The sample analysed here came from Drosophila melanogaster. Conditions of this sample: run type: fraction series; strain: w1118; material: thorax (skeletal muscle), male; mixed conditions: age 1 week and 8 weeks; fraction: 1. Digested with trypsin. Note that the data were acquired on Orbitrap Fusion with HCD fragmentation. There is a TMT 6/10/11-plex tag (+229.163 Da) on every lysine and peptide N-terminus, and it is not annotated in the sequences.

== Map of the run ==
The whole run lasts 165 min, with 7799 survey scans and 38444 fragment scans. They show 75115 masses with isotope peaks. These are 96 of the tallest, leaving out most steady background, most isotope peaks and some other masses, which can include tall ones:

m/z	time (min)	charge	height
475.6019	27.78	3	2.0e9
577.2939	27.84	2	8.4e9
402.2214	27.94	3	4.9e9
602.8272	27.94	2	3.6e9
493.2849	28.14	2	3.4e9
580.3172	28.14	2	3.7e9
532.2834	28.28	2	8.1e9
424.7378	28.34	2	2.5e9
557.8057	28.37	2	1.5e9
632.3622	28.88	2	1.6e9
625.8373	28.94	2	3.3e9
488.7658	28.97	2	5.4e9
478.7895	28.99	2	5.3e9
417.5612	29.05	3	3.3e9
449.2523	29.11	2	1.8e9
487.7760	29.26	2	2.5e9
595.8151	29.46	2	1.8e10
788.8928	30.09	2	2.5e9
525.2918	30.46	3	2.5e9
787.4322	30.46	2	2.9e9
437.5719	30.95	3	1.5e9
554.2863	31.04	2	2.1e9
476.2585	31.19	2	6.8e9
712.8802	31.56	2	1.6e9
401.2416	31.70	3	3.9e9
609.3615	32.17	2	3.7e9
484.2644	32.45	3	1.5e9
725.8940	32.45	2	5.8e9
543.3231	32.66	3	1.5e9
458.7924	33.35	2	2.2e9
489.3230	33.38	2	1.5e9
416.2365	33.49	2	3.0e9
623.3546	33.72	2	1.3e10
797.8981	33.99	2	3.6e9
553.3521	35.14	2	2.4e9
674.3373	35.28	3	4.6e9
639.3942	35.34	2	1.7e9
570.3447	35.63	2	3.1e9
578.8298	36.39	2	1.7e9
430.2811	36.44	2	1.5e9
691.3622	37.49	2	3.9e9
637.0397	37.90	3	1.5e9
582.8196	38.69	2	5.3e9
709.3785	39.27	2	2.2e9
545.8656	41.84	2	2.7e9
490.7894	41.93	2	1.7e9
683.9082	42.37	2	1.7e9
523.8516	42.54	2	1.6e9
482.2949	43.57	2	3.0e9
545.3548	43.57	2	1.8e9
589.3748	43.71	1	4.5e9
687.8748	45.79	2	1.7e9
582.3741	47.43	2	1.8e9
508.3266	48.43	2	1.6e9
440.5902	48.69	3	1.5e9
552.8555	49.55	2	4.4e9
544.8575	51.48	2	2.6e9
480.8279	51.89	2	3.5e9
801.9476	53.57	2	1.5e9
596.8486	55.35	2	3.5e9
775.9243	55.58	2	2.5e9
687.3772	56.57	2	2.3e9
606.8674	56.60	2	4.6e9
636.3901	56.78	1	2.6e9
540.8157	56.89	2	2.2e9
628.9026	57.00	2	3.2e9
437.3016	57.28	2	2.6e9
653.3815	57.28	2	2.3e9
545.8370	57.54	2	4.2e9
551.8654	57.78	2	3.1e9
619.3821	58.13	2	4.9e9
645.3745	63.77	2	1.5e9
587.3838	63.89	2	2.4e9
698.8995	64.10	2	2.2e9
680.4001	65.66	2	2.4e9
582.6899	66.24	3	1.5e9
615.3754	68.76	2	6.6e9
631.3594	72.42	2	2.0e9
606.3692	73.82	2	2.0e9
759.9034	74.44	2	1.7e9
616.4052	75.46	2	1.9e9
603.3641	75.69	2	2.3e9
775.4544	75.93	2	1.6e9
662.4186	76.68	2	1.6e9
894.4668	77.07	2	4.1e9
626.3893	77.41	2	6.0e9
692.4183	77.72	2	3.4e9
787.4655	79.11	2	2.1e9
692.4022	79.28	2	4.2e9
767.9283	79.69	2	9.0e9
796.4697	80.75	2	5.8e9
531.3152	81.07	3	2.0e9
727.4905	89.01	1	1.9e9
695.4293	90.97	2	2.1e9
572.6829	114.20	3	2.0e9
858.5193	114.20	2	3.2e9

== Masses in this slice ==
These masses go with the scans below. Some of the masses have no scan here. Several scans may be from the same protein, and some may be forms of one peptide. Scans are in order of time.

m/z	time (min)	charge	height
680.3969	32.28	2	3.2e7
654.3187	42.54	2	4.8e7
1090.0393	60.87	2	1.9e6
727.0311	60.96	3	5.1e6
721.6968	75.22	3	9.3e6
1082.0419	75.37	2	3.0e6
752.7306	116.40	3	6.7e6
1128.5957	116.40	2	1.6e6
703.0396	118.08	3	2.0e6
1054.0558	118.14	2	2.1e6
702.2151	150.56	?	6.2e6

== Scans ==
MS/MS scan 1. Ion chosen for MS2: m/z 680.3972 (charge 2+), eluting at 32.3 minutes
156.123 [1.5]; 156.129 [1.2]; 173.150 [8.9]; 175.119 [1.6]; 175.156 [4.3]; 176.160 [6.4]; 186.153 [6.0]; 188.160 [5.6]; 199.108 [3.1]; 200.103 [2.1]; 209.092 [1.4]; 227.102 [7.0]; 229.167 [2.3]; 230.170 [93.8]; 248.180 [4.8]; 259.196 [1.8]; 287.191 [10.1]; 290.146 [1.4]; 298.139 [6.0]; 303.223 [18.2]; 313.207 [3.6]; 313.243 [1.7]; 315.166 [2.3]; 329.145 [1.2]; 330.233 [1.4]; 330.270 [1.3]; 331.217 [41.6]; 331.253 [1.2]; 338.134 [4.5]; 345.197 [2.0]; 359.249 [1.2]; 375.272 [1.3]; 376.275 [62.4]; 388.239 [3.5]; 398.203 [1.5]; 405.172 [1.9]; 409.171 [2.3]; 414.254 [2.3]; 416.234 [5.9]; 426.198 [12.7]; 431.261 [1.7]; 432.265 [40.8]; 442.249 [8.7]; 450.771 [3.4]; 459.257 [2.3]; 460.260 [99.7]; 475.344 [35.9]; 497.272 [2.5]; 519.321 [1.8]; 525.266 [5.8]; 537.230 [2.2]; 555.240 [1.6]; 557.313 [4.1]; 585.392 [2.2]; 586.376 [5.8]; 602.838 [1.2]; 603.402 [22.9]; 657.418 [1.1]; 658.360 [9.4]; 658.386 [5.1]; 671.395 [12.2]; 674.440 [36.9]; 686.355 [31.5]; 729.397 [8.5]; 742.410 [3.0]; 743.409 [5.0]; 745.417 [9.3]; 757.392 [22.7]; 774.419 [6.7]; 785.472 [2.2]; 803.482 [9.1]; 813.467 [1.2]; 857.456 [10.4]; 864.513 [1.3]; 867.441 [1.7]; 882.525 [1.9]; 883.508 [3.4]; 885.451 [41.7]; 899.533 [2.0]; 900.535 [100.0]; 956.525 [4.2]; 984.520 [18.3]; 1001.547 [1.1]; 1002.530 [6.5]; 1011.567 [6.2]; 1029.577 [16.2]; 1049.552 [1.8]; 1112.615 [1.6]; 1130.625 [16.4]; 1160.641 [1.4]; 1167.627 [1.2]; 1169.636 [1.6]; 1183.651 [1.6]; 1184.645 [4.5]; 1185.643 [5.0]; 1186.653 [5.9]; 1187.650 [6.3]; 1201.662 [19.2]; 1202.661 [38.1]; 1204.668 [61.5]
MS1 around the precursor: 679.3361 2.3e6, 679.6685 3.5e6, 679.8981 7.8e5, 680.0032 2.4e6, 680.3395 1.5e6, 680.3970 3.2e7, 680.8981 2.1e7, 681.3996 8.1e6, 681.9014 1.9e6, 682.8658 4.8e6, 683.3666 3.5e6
Ion assignments:
int EP-CO: 199.108
int AQ: 200.103
int EP-H2O: 209.092
int EP: 227.102
cleaved tag: 230.170
int PEA: 298.139
a(1): 303.223
int EAQ: 329.145
b(1): 331.217
y(1)-NH3: 359.249
y(1): 376.275
int PEAQ: 426.198
a(2): 432.265
b(2)-H2O: 442.249
y(6)^2: 450.771
b(2): 460.260
y(2): 475.344
int PEAQV: 525.266
b(3): 557.313
y(3)-H2O: 585.392
y(3)-NH3: 586.376
y(3): 603.402
y(4)-NH3: 657.418
a(4): 658.360
precursor-H2O^2: 671.395
y(4): 674.440
b(4): 686.355
a(5): 729.397
b(5): 757.392
y(5)-H2O: 785.472
y(5): 803.482
a(6): 857.456
b(6)-H2O: 867.441
y(6)-H2O: 882.525
y(6)-NH3: 883.508
b(6): 885.451
y(6): 900.535
a(7): 956.525
b(7): 984.520
y(7)-H2O: 1011.567
y(7): 1029.577
Candidates:
1) TEPEAQVK (firm)
Protein: FI22814p1 (CG12288-RA, S5NID7)

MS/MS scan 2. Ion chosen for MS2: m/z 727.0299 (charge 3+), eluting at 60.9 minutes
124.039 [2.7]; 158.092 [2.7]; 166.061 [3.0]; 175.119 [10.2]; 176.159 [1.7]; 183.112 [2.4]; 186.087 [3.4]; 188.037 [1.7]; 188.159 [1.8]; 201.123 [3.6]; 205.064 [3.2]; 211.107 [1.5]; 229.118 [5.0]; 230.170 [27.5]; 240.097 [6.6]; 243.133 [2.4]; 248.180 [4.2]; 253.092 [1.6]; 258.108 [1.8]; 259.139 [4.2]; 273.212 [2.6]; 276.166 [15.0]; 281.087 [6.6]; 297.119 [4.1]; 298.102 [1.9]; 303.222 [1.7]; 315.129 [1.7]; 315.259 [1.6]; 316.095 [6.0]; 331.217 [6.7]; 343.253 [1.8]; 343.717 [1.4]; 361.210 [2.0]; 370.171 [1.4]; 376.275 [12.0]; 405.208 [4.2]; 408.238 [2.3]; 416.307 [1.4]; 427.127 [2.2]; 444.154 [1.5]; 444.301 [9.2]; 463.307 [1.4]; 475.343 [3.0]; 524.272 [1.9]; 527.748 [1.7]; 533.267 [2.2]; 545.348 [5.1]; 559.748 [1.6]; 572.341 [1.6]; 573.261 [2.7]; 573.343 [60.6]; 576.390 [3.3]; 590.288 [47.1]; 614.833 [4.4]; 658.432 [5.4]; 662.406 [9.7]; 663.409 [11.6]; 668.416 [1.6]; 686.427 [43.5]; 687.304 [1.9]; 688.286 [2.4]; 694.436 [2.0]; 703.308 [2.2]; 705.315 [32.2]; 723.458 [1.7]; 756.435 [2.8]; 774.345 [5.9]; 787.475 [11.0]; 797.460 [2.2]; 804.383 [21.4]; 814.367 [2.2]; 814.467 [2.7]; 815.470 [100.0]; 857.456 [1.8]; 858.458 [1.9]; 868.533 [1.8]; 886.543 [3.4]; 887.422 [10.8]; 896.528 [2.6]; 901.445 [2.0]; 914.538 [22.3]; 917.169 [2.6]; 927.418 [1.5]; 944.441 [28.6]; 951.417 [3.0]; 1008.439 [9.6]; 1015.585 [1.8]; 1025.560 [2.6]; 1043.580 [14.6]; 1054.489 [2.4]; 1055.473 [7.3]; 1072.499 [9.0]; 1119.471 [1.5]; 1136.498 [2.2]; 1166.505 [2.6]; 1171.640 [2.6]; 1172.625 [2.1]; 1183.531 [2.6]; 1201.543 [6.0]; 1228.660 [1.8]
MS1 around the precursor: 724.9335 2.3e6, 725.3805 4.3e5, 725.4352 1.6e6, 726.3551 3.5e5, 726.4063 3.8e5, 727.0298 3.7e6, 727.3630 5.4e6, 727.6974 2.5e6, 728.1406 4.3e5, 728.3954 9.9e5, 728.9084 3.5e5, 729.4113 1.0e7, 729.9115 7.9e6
Ion assignments:
y(1)-NH3: 158.092
y(1): 175.119
int QG: 186.087
int EV-CO: 201.123
int GM(ox): 205.064
int EV-H2O: 211.107
int EV: 229.118
cleaved tag: 230.170
int EQ-H2O: 240.097
int LE: 243.133
int EQ: 258.108
y(2)-NH3: 259.139
y(2): 276.166
int EQG-H2O: 297.119
a(1): 303.222
int EQG: 315.129
b(1): 331.217
y(3): 405.208
a(2): 416.307
b(2): 444.301
y(4): 533.267
a(3): 545.348
y(10)-H2O^2: 559.748
y(5)-NH3: 573.261
b(3): 573.343
y(5): 590.288
a(4): 658.432
b(4)-H2O: 668.416
b(4): 686.427
y(6)-H2O: 687.304
y(6)-NH3: 688.286
y(6): 705.315
a(5): 787.475
b(5)-H2O: 797.460
y(7): 804.383
b(5): 815.470
a(6): 886.543
y(8)-CH4SO: 887.422
b(6)-H2O: 896.528
b(6): 914.538
y(9)-CH4SO: 944.441
y(8): 951.417
y(9): 1008.439
a(7): 1015.585
b(7)-H2O: 1025.560
b(7): 1043.580
y(10)-CH4SO: 1072.499
y(10)-NH3: 1119.471
y(10): 1136.498
b(8): 1171.640
y(11)-CH4SO: 1201.543
b(9): 1228.660
Candidates:
1) TLEIEVEQGM(ox)VDGQETR (firm)
Protein: DnaJ homolog shv (shv, Q9VPQ2)

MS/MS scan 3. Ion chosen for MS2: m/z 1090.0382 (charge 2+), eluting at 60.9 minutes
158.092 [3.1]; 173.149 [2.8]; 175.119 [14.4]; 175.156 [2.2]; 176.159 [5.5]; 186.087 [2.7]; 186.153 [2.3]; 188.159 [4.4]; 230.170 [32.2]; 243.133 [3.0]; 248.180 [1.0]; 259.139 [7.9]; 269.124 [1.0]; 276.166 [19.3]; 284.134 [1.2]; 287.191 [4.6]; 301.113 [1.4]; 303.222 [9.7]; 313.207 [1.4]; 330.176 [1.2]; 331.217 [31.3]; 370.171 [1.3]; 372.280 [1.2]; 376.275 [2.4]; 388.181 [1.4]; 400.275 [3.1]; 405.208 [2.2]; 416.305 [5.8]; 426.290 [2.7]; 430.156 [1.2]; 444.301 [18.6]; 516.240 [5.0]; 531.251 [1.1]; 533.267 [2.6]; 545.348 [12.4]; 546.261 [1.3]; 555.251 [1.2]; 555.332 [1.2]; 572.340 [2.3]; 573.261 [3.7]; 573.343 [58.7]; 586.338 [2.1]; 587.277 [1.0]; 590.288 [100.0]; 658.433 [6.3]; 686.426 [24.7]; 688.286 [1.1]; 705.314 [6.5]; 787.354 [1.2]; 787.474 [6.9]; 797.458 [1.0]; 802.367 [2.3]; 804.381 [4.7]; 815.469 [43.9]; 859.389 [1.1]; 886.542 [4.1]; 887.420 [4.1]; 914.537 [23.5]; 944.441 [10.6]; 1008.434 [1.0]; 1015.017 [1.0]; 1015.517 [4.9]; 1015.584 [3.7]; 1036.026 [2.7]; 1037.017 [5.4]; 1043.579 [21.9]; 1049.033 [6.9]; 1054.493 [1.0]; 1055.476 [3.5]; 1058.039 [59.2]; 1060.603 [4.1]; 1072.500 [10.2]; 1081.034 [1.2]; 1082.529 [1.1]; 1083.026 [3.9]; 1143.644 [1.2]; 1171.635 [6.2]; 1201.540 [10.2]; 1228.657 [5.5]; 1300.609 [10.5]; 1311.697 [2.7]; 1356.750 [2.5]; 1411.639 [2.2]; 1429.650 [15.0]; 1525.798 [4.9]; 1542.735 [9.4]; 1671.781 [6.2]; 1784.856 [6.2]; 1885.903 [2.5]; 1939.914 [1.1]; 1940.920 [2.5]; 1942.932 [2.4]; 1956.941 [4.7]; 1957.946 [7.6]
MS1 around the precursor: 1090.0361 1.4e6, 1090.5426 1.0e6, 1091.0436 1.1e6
Same neutral mass as scan 2, in a different charge state and at about the same time. Recurring here: scan 2's y(1), y(2), y(3), y(4), y(5), y(6), y(7) and y(9).
Ion assignments:
y(1)-NH3: 158.092
y(1): 175.119
int QG: 186.087
cleaved tag: 230.170
int LE: 243.133
y(2)-NH3: 259.139
y(2): 276.166
int DGQ: 301.113
a(1): 303.222
b(1): 331.217
y(3)-NH3: 388.181
y(3): 405.208
a(2): 416.305
b(2)-H2O: 426.290
int DGQE: 430.156
b(2): 444.301
y(4)-NH3: 516.240
y(4): 533.267
a(3): 545.348
b(3)-H2O: 555.332
y(5)-NH3: 573.261
b(3): 573.343
y(5): 590.288
a(4): 658.433
b(4): 686.426
y(6)-NH3: 688.286
y(6): 705.314
y(7)-NH3: 787.354
a(5): 787.474
b(5)-H2O: 797.458
y(7): 804.381
b(5): 815.469
y(15)-H2O^2: 859.389
a(6): 886.542
y(8)-CH4SO: 887.420
b(6): 914.537
y(9)-CH4SO: 944.441
y(9): 1008.434
a(7): 1015.584
b(7): 1043.579
precursor-CH4SO^2: 1058.039
y(10)-CH4SO: 1072.500
precursor-H2O^2: 1081.034
a(8): 1143.644
b(8): 1171.635
y(11)-CH4SO: 1201.540
b(9): 1228.657
y(12)-CH4SO: 1300.609
b(10)-CH4SO: 1311.697
y(13)-CH4SO: 1429.650
b(12)-CH4SO: 1525.798
y(14)-CH4SO: 1542.735
y(15)-CH4SO: 1671.781
y(16)-CH4SO: 1784.856
b(15)-H2O: 1885.903
Candidates:
1) TLEIEVEQGM(ox)VDGQETR (firm)
Protein: DnaJ homolog shv (shv, Q9VPQ2)

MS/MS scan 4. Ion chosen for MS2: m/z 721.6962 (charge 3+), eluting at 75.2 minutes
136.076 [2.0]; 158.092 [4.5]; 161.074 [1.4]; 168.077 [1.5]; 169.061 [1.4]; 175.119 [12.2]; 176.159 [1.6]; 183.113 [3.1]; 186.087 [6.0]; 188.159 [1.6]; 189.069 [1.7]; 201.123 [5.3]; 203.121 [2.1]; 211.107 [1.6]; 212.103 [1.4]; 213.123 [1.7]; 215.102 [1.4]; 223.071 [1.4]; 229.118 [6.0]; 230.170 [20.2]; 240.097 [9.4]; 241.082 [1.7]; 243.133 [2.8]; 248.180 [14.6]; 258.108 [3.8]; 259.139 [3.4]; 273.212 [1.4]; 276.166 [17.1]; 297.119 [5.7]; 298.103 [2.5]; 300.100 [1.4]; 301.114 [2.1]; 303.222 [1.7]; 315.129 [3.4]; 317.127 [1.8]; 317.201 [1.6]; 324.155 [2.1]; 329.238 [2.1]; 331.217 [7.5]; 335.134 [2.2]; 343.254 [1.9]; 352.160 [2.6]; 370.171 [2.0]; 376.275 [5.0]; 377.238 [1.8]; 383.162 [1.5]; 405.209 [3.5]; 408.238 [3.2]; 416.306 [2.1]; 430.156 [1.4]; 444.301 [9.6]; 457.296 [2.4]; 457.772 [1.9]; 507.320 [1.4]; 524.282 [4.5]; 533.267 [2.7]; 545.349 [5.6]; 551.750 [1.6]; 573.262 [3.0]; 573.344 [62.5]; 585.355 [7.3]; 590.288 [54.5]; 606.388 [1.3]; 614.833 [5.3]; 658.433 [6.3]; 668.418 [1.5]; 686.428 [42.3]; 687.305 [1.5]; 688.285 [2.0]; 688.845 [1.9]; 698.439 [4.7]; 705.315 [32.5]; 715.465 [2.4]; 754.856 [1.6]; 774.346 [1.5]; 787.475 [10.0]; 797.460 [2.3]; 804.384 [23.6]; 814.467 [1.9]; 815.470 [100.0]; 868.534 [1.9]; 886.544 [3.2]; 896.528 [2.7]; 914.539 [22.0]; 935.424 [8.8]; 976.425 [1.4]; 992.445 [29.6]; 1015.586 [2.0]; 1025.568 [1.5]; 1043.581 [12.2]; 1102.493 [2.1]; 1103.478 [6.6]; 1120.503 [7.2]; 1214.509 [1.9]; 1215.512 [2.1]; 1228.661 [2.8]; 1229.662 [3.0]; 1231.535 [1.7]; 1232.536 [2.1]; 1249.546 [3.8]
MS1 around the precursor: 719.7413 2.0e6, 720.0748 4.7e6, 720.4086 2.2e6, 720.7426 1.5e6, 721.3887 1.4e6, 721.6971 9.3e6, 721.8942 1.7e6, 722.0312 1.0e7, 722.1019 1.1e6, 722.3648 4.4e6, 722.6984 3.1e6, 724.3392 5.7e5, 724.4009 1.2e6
Against scan 3, this peptide measures about 16.00 Da lighter. Recurring here: that scan's b(9), y(1), y(2), y(3), y(4), y(5), y(6) and y(7). Moved by the same mass: that scan's y(9) to 992.445.
Ion assignments:
y(1)-NH3: 158.092
int GM-CO: 161.074
y(1): 175.119
int QG: 186.087
int GM: 189.069
int EV-CO: 201.123
int EV-H2O: 211.107
int VD: 215.102
int EV: 229.118
cleaved tag: 230.170
int EQ-H2O: 240.097
int LE: 243.133
int EQ: 258.108
y(2)-NH3: 259.139
y(2): 276.166
int EQG-H2O: 297.119
int DGQ: 301.114
a(1): 303.222
int EQG: 315.129
int QGM: 317.127
b(1): 331.217
y(3): 405.209
a(2): 416.306
int DGQE: 430.156
b(2): 444.301
y(4): 533.267
a(3): 545.349
y(10)-H2O^2: 551.750
y(5)-NH3: 573.262
b(3): 573.344
y(5): 590.288
a(4): 658.433
b(4)-H2O: 668.418
b(4): 686.428
y(6)-H2O: 687.305
y(6)-NH3: 688.285
y(6): 705.315
a(5): 787.475
b(5)-H2O: 797.460
y(7): 804.384
b(5): 815.470
a(6): 886.544
b(6)-H2O: 896.528
b(6): 914.539
y(8): 935.424
y(9): 992.445
a(7): 1015.586
b(7)-H2O: 1025.568
b(7): 1043.581
y(10)-H2O: 1102.493
y(10)-NH3: 1103.478
y(10): 1120.503
b(9): 1228.661
b(9) isotope: 1229.662
y(11)-H2O: 1231.535
y(11)-H2O isotope: 1232.536
y(11): 1249.546
Candidates:
1) TLEIEVEQGMVDGQETR (firm)
Protein: DnaJ homolog shv (shv, Q9VPQ2)

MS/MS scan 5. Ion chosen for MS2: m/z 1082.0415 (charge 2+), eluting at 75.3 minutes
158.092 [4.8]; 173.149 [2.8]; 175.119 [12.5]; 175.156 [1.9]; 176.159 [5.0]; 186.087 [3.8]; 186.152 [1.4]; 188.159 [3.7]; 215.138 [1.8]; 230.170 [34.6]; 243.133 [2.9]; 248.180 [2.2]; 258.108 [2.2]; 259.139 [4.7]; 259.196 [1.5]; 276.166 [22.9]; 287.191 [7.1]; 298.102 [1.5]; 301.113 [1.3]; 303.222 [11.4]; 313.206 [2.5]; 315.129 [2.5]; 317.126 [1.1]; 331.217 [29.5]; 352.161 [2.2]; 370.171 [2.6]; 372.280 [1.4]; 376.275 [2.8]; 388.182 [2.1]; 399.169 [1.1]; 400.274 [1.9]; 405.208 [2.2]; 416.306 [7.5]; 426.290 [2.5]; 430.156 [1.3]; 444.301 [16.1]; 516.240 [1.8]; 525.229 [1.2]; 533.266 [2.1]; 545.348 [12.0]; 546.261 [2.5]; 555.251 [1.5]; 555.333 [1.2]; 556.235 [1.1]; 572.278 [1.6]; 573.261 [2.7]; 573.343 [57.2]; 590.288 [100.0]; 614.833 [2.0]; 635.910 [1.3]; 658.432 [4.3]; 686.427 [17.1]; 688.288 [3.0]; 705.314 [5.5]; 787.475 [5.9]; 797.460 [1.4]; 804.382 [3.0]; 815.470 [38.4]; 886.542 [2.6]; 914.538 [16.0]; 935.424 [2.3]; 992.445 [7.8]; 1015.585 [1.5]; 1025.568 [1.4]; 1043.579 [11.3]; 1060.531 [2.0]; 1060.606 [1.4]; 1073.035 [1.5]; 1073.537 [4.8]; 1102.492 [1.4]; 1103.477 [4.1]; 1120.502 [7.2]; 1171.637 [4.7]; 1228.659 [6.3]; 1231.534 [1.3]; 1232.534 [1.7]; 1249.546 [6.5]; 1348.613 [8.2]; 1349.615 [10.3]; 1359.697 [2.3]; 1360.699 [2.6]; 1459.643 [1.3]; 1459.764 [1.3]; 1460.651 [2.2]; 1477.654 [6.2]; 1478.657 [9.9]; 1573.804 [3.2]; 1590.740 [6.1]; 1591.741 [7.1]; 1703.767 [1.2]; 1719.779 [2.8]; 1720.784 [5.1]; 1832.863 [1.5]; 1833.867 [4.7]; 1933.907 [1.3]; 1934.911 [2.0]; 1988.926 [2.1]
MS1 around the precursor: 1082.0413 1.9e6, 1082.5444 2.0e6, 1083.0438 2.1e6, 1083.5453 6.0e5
Same neutral mass as scan 4, in a different charge state and at about the same time. The peaks in common include scan 4's y(4), y(5), y(6), y(7), y(8), y(9), y(10) and y(11).
Ion assignments:
y(1)-NH3: 158.092
y(1): 175.119
int QG: 186.087
int LE-CO: 215.138
cleaved tag: 230.170
int LE: 243.133
int EQ: 258.108
y(2)-NH3: 259.139
y(2): 276.166
int DGQ: 301.113
a(1): 303.222
int EQG: 315.129
int QGM: 317.126
b(1): 331.217
y(3)-NH3: 388.182
y(3): 405.208
a(2): 416.306
b(2)-H2O: 426.290
int DGQE: 430.156
b(2): 444.301
y(4)-NH3: 516.240
y(4): 533.266
a(3): 545.348
b(3)-H2O: 555.333
y(5)-H2O: 572.278
y(5)-NH3: 573.261
b(3): 573.343
y(5): 590.288
a(4): 658.432
b(4): 686.427
y(6)-NH3: 688.288
y(6): 705.314
a(5): 787.475
b(5)-H2O: 797.460
y(7): 804.382
b(5): 815.470
a(6): 886.542
b(6): 914.538
y(8): 935.424
y(9): 992.445
a(7): 1015.585
b(7)-H2O: 1025.568
b(7): 1043.579
precursor-H2O^2: 1073.035
precursor-NH3^2: 1073.537
y(10)-H2O: 1102.492
y(10)-NH3: 1103.477
y(10): 1120.502
b(8): 1171.637
b(9): 1228.659
y(11)-H2O: 1231.534
y(11)-H2O isotope: 1232.534
y(11): 1249.546
y(12): 1348.613
y(12) isotope: 1349.615
b(10): 1359.697
b(10) isotope: 1360.699
y(13)-H2O: 1459.643
y(13)-H2O isotope: 1460.651
y(13): 1477.654
y(13) isotope: 1478.657
b(12): 1573.804
y(14): 1590.740
y(14) isotope: 1591.741
y(15): 1719.779
y(15) isotope: 1720.784
y(16): 1832.863
Candidates:
1) TLEIEVEQGMVDGQETR (firm)
Protein: DnaJ homolog shv (shv, Q9VPQ2)

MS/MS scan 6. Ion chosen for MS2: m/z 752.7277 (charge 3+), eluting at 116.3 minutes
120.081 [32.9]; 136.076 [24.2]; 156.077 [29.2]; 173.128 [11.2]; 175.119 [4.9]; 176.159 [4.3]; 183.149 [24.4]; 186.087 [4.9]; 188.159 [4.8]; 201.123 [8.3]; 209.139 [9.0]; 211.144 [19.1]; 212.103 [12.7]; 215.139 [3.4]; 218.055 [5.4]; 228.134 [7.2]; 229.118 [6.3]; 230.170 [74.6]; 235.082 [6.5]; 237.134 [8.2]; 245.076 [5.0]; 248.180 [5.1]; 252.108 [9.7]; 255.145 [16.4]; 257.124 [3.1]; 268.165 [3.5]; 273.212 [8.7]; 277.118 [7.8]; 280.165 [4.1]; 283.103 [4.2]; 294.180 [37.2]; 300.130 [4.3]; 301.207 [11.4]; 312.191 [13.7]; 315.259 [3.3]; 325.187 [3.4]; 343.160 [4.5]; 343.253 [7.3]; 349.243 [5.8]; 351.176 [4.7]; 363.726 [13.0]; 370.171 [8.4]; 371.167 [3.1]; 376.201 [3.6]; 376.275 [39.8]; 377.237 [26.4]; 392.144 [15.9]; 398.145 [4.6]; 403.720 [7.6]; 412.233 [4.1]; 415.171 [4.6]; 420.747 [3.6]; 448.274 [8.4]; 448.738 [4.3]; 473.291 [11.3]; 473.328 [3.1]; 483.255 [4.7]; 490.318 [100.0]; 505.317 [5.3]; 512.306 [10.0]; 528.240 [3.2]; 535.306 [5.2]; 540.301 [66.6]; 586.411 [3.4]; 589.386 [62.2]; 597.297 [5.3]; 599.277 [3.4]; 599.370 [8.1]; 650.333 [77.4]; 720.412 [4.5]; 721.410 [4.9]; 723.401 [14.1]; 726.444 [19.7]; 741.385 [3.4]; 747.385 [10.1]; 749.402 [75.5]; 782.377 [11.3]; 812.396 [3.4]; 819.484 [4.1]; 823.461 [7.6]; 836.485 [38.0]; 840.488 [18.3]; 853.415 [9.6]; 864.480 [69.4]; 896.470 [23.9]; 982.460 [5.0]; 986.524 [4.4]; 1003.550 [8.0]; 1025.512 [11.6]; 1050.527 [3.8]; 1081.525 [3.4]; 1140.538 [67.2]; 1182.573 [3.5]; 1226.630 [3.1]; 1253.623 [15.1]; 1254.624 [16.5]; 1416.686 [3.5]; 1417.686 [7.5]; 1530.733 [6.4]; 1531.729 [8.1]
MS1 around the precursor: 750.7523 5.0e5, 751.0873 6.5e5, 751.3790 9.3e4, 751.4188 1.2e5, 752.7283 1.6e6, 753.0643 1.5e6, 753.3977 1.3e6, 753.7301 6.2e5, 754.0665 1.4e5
Ion assignments:
Imm-F: 120.081
Imm-Y: 136.076
int DL-CO: 201.123
int HV-CO: 209.139
int DL: 229.118
cleaved tag: 230.170
int HV: 237.134
int ED: 245.076
int NH: 252.108
a(1): 273.212
int FE: 277.118
b(1): 301.207
int NHV: 351.176
y(4)^2: 363.726
y(1): 376.275
int FED: 392.144
y(5)-NH3^2: 412.233
int YNH: 415.171
y(5)^2: 420.747
b(2): 448.274
y(2)-NH3: 473.291
y(2): 490.318
b(3): 535.306
y(3): 589.386
b(4): 650.333
a(5): 721.410
y(4): 726.444
b(5): 749.402
y(5)-NH3: 823.461
y(5): 840.488
b(6): 896.470
y(6)-NH3: 986.524
y(6): 1003.550
b(7): 1025.512
b(8): 1140.538
b(9): 1253.623
b(9) isotope: 1254.624
b(10): 1416.686
b(11): 1530.733
b(11) isotope: 1531.729
Candidates:
1) AFSDVFEDLYNHVNK (firm)
Protein: Ribonucleoside-diphosphate reductase large subunit (RnrL, P48591)

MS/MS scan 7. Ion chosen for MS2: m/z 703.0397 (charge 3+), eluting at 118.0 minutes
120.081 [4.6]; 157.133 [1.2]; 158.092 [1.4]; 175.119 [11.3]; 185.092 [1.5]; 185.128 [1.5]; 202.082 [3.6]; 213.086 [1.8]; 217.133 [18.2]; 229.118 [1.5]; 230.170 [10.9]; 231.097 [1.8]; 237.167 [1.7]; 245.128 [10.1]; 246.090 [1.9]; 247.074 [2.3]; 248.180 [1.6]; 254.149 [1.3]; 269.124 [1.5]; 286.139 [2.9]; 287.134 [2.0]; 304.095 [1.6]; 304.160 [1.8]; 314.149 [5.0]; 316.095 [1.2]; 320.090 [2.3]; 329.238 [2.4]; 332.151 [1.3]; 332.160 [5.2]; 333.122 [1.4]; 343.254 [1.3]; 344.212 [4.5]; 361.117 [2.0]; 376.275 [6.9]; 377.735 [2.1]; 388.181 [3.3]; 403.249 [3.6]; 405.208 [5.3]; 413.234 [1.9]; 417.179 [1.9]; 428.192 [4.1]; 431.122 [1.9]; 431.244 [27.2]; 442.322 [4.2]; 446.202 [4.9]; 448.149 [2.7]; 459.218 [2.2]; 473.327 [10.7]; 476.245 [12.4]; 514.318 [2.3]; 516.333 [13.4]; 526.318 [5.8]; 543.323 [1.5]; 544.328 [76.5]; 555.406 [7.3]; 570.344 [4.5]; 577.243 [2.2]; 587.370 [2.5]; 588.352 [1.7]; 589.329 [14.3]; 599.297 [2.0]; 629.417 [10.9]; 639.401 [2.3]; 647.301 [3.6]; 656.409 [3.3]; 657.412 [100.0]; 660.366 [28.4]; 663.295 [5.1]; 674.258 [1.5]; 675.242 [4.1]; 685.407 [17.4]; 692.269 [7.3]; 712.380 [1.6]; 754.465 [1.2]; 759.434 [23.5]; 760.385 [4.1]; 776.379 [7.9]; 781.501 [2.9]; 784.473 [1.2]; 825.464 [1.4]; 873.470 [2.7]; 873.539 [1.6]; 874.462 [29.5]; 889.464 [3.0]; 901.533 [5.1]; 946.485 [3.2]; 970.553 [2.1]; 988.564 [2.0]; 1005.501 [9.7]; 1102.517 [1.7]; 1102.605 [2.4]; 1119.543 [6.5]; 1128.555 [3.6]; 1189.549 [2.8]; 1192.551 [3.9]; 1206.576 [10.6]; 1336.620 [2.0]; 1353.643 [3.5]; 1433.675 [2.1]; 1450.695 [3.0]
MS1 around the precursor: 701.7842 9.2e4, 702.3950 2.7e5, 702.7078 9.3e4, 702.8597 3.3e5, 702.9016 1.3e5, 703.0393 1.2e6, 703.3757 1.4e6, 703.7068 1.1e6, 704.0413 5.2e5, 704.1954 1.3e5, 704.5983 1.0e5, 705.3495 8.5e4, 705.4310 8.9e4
Ion assignments:
Imm-F: 120.081
int AL-CO: 157.133
y(1)-NH3: 158.092
y(1): 175.119
int AL: 185.128
int SN: 202.082
int TE-H2O: 213.086
int PF-CO: 217.133
cleaved tag: 230.170
int TE: 231.097
int PF: 245.128
int NM: 246.090
int MD: 247.074
int DVA: 286.139
y(2)-NH3: 287.134
y(2): 304.160
int PFS-H2O: 314.149
int PFS: 332.160
int SNM: 333.122
b(1): 344.212
int NMD: 361.117
y(3)-NH3: 388.181
a(2): 403.249
y(3): 405.208
b(2)-H2O: 413.234
int MDVA: 417.179
b(2): 431.244
int PFSN: 446.202
int SNMD: 448.149
y(4)-NH3: 459.218
y(4): 476.245
a(3): 516.333
b(3)-H2O: 526.318
b(3): 544.328
int PFSNM: 577.243
y(5): 589.329
a(4): 629.417
b(4)-H2O: 639.401
b(4): 657.412
y(6): 660.366
int PFSNMD: 692.269
b(5): 754.465
y(7): 759.434
a(6): 873.539
y(8): 874.462
b(6): 901.533
b(7)-H2O: 970.553
b(7): 988.564
y(9): 1005.501
y(10)-NH3: 1102.517
b(8): 1102.605
y(10): 1119.543
y(11)-NH3: 1189.549
y(11): 1206.576
y(12)-NH3: 1336.620
y(12): 1353.643
y(13)-NH3: 1433.675
y(13): 1450.695
Candidates:
1) NSLIPFSNMDVALATER (firm)
Protein: O-acyltransferase (mdy, Q8ST50)

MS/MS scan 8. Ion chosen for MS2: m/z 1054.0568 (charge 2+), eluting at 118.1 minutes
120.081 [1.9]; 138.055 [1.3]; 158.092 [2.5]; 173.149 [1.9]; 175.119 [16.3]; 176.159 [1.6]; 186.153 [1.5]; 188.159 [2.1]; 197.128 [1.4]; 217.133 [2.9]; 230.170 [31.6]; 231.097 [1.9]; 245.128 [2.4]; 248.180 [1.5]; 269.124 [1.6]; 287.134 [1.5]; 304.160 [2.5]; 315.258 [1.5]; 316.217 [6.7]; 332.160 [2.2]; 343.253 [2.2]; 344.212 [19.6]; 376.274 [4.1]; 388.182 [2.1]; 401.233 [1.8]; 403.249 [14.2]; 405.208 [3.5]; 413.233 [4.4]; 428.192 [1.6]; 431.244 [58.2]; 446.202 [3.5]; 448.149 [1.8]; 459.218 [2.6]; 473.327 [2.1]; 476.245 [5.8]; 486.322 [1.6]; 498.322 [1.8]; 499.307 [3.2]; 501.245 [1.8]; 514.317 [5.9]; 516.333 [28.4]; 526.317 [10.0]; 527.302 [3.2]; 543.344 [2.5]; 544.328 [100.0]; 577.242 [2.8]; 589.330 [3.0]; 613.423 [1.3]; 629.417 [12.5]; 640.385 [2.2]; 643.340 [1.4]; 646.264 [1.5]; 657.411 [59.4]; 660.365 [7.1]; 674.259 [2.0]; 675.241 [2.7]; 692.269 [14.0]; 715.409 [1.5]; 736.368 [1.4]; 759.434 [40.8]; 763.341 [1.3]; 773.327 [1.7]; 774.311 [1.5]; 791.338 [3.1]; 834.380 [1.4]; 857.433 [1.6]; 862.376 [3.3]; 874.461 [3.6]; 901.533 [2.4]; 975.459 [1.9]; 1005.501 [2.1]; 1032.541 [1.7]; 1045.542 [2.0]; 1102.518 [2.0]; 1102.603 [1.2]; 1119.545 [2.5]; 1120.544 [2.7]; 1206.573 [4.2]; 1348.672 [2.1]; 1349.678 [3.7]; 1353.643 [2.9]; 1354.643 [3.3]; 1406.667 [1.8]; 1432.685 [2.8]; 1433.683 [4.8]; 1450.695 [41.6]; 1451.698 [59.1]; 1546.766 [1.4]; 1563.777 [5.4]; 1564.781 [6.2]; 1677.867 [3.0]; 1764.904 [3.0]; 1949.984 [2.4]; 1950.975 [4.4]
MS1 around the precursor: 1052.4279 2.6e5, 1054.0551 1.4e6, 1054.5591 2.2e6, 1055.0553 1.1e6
The same neutral mass as scan 7, at another charge and at about the same time. The peaks in common include scan 7's y(6), y(7), y(8), y(9), y(10), y(11), y(12) and y(13).
Ion assignments:
Imm-F: 120.081
y(1)-NH3: 158.092
y(1): 175.119
int PF-CO: 217.133
cleaved tag: 230.170
int TE: 231.097
int PF: 245.128
y(2)-NH3: 287.134
y(2): 304.160
a(1): 316.217
int PFS: 332.160
b(1): 344.212
y(3)-NH3: 388.182
a(2): 403.249
y(3): 405.208
b(2)-H2O: 413.233
b(2): 431.244
int PFSN: 446.202
int SNMD: 448.149
y(4)-NH3: 459.218
y(4): 476.245
a(3): 516.333
b(3)-H2O: 526.317
b(3)-NH3: 527.302
b(3): 544.328
int PFSNM: 577.242
y(5): 589.330
a(4): 629.417
b(4)-NH3: 640.385
y(6)-NH3: 643.340
b(4): 657.411
y(6): 660.365
int PFSNMD: 692.269
y(7): 759.434
y(8)-NH3: 857.433
y(8): 874.461
b(6): 901.533
y(9): 1005.501
precursor-NH3^2: 1045.542
y(10)-NH3: 1102.518
b(8): 1102.603
y(10): 1119.545
y(10) isotope: 1120.544
y(11): 1206.573
b(10): 1348.672
y(12): 1353.643
y(12) isotope: 1354.643
y(13)-H2O: 1432.685
y(13)-H2O isotope: 1433.683
y(13): 1450.695
y(13) isotope: 1451.698
y(14)-NH3: 1546.766
y(14): 1563.777
y(14) isotope: 1564.781
Candidates:
1) NSLIPFSNMDVALATER (firm)
Protein: O-acyltransferase (mdy, Q8ST50)

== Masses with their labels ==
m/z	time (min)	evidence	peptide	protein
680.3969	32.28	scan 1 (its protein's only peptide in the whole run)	TEPEAQVK	FI22814p1 (S5NID7) (rests on one peptide)
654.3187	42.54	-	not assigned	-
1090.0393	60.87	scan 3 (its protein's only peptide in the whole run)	TLEIEVEQGM(ox)VDGQETR	shv (rests on one peptide)
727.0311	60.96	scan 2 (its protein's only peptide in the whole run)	TLEIEVEQGM(ox)VDGQETR	shv (rests on one peptide)
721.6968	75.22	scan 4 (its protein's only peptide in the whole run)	TLEIEVEQGMVDGQETR	shv (rests on one peptide)
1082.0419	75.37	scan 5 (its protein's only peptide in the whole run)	TLEIEVEQGMVDGQETR	shv (rests on one peptide)
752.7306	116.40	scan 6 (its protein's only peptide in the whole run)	AFSDVFEDLYNHVNK	RnrL (rests on one peptide)
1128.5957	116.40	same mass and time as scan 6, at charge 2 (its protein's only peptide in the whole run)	AFSDVFEDLYNHVNK	RnrL (rests on one peptide)
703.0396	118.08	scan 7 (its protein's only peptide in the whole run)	NSLIPFSNMDVALATER	mdy (rests on one peptide)
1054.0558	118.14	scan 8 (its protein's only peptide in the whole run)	NSLIPFSNMDVALATER	mdy (rests on one peptide)
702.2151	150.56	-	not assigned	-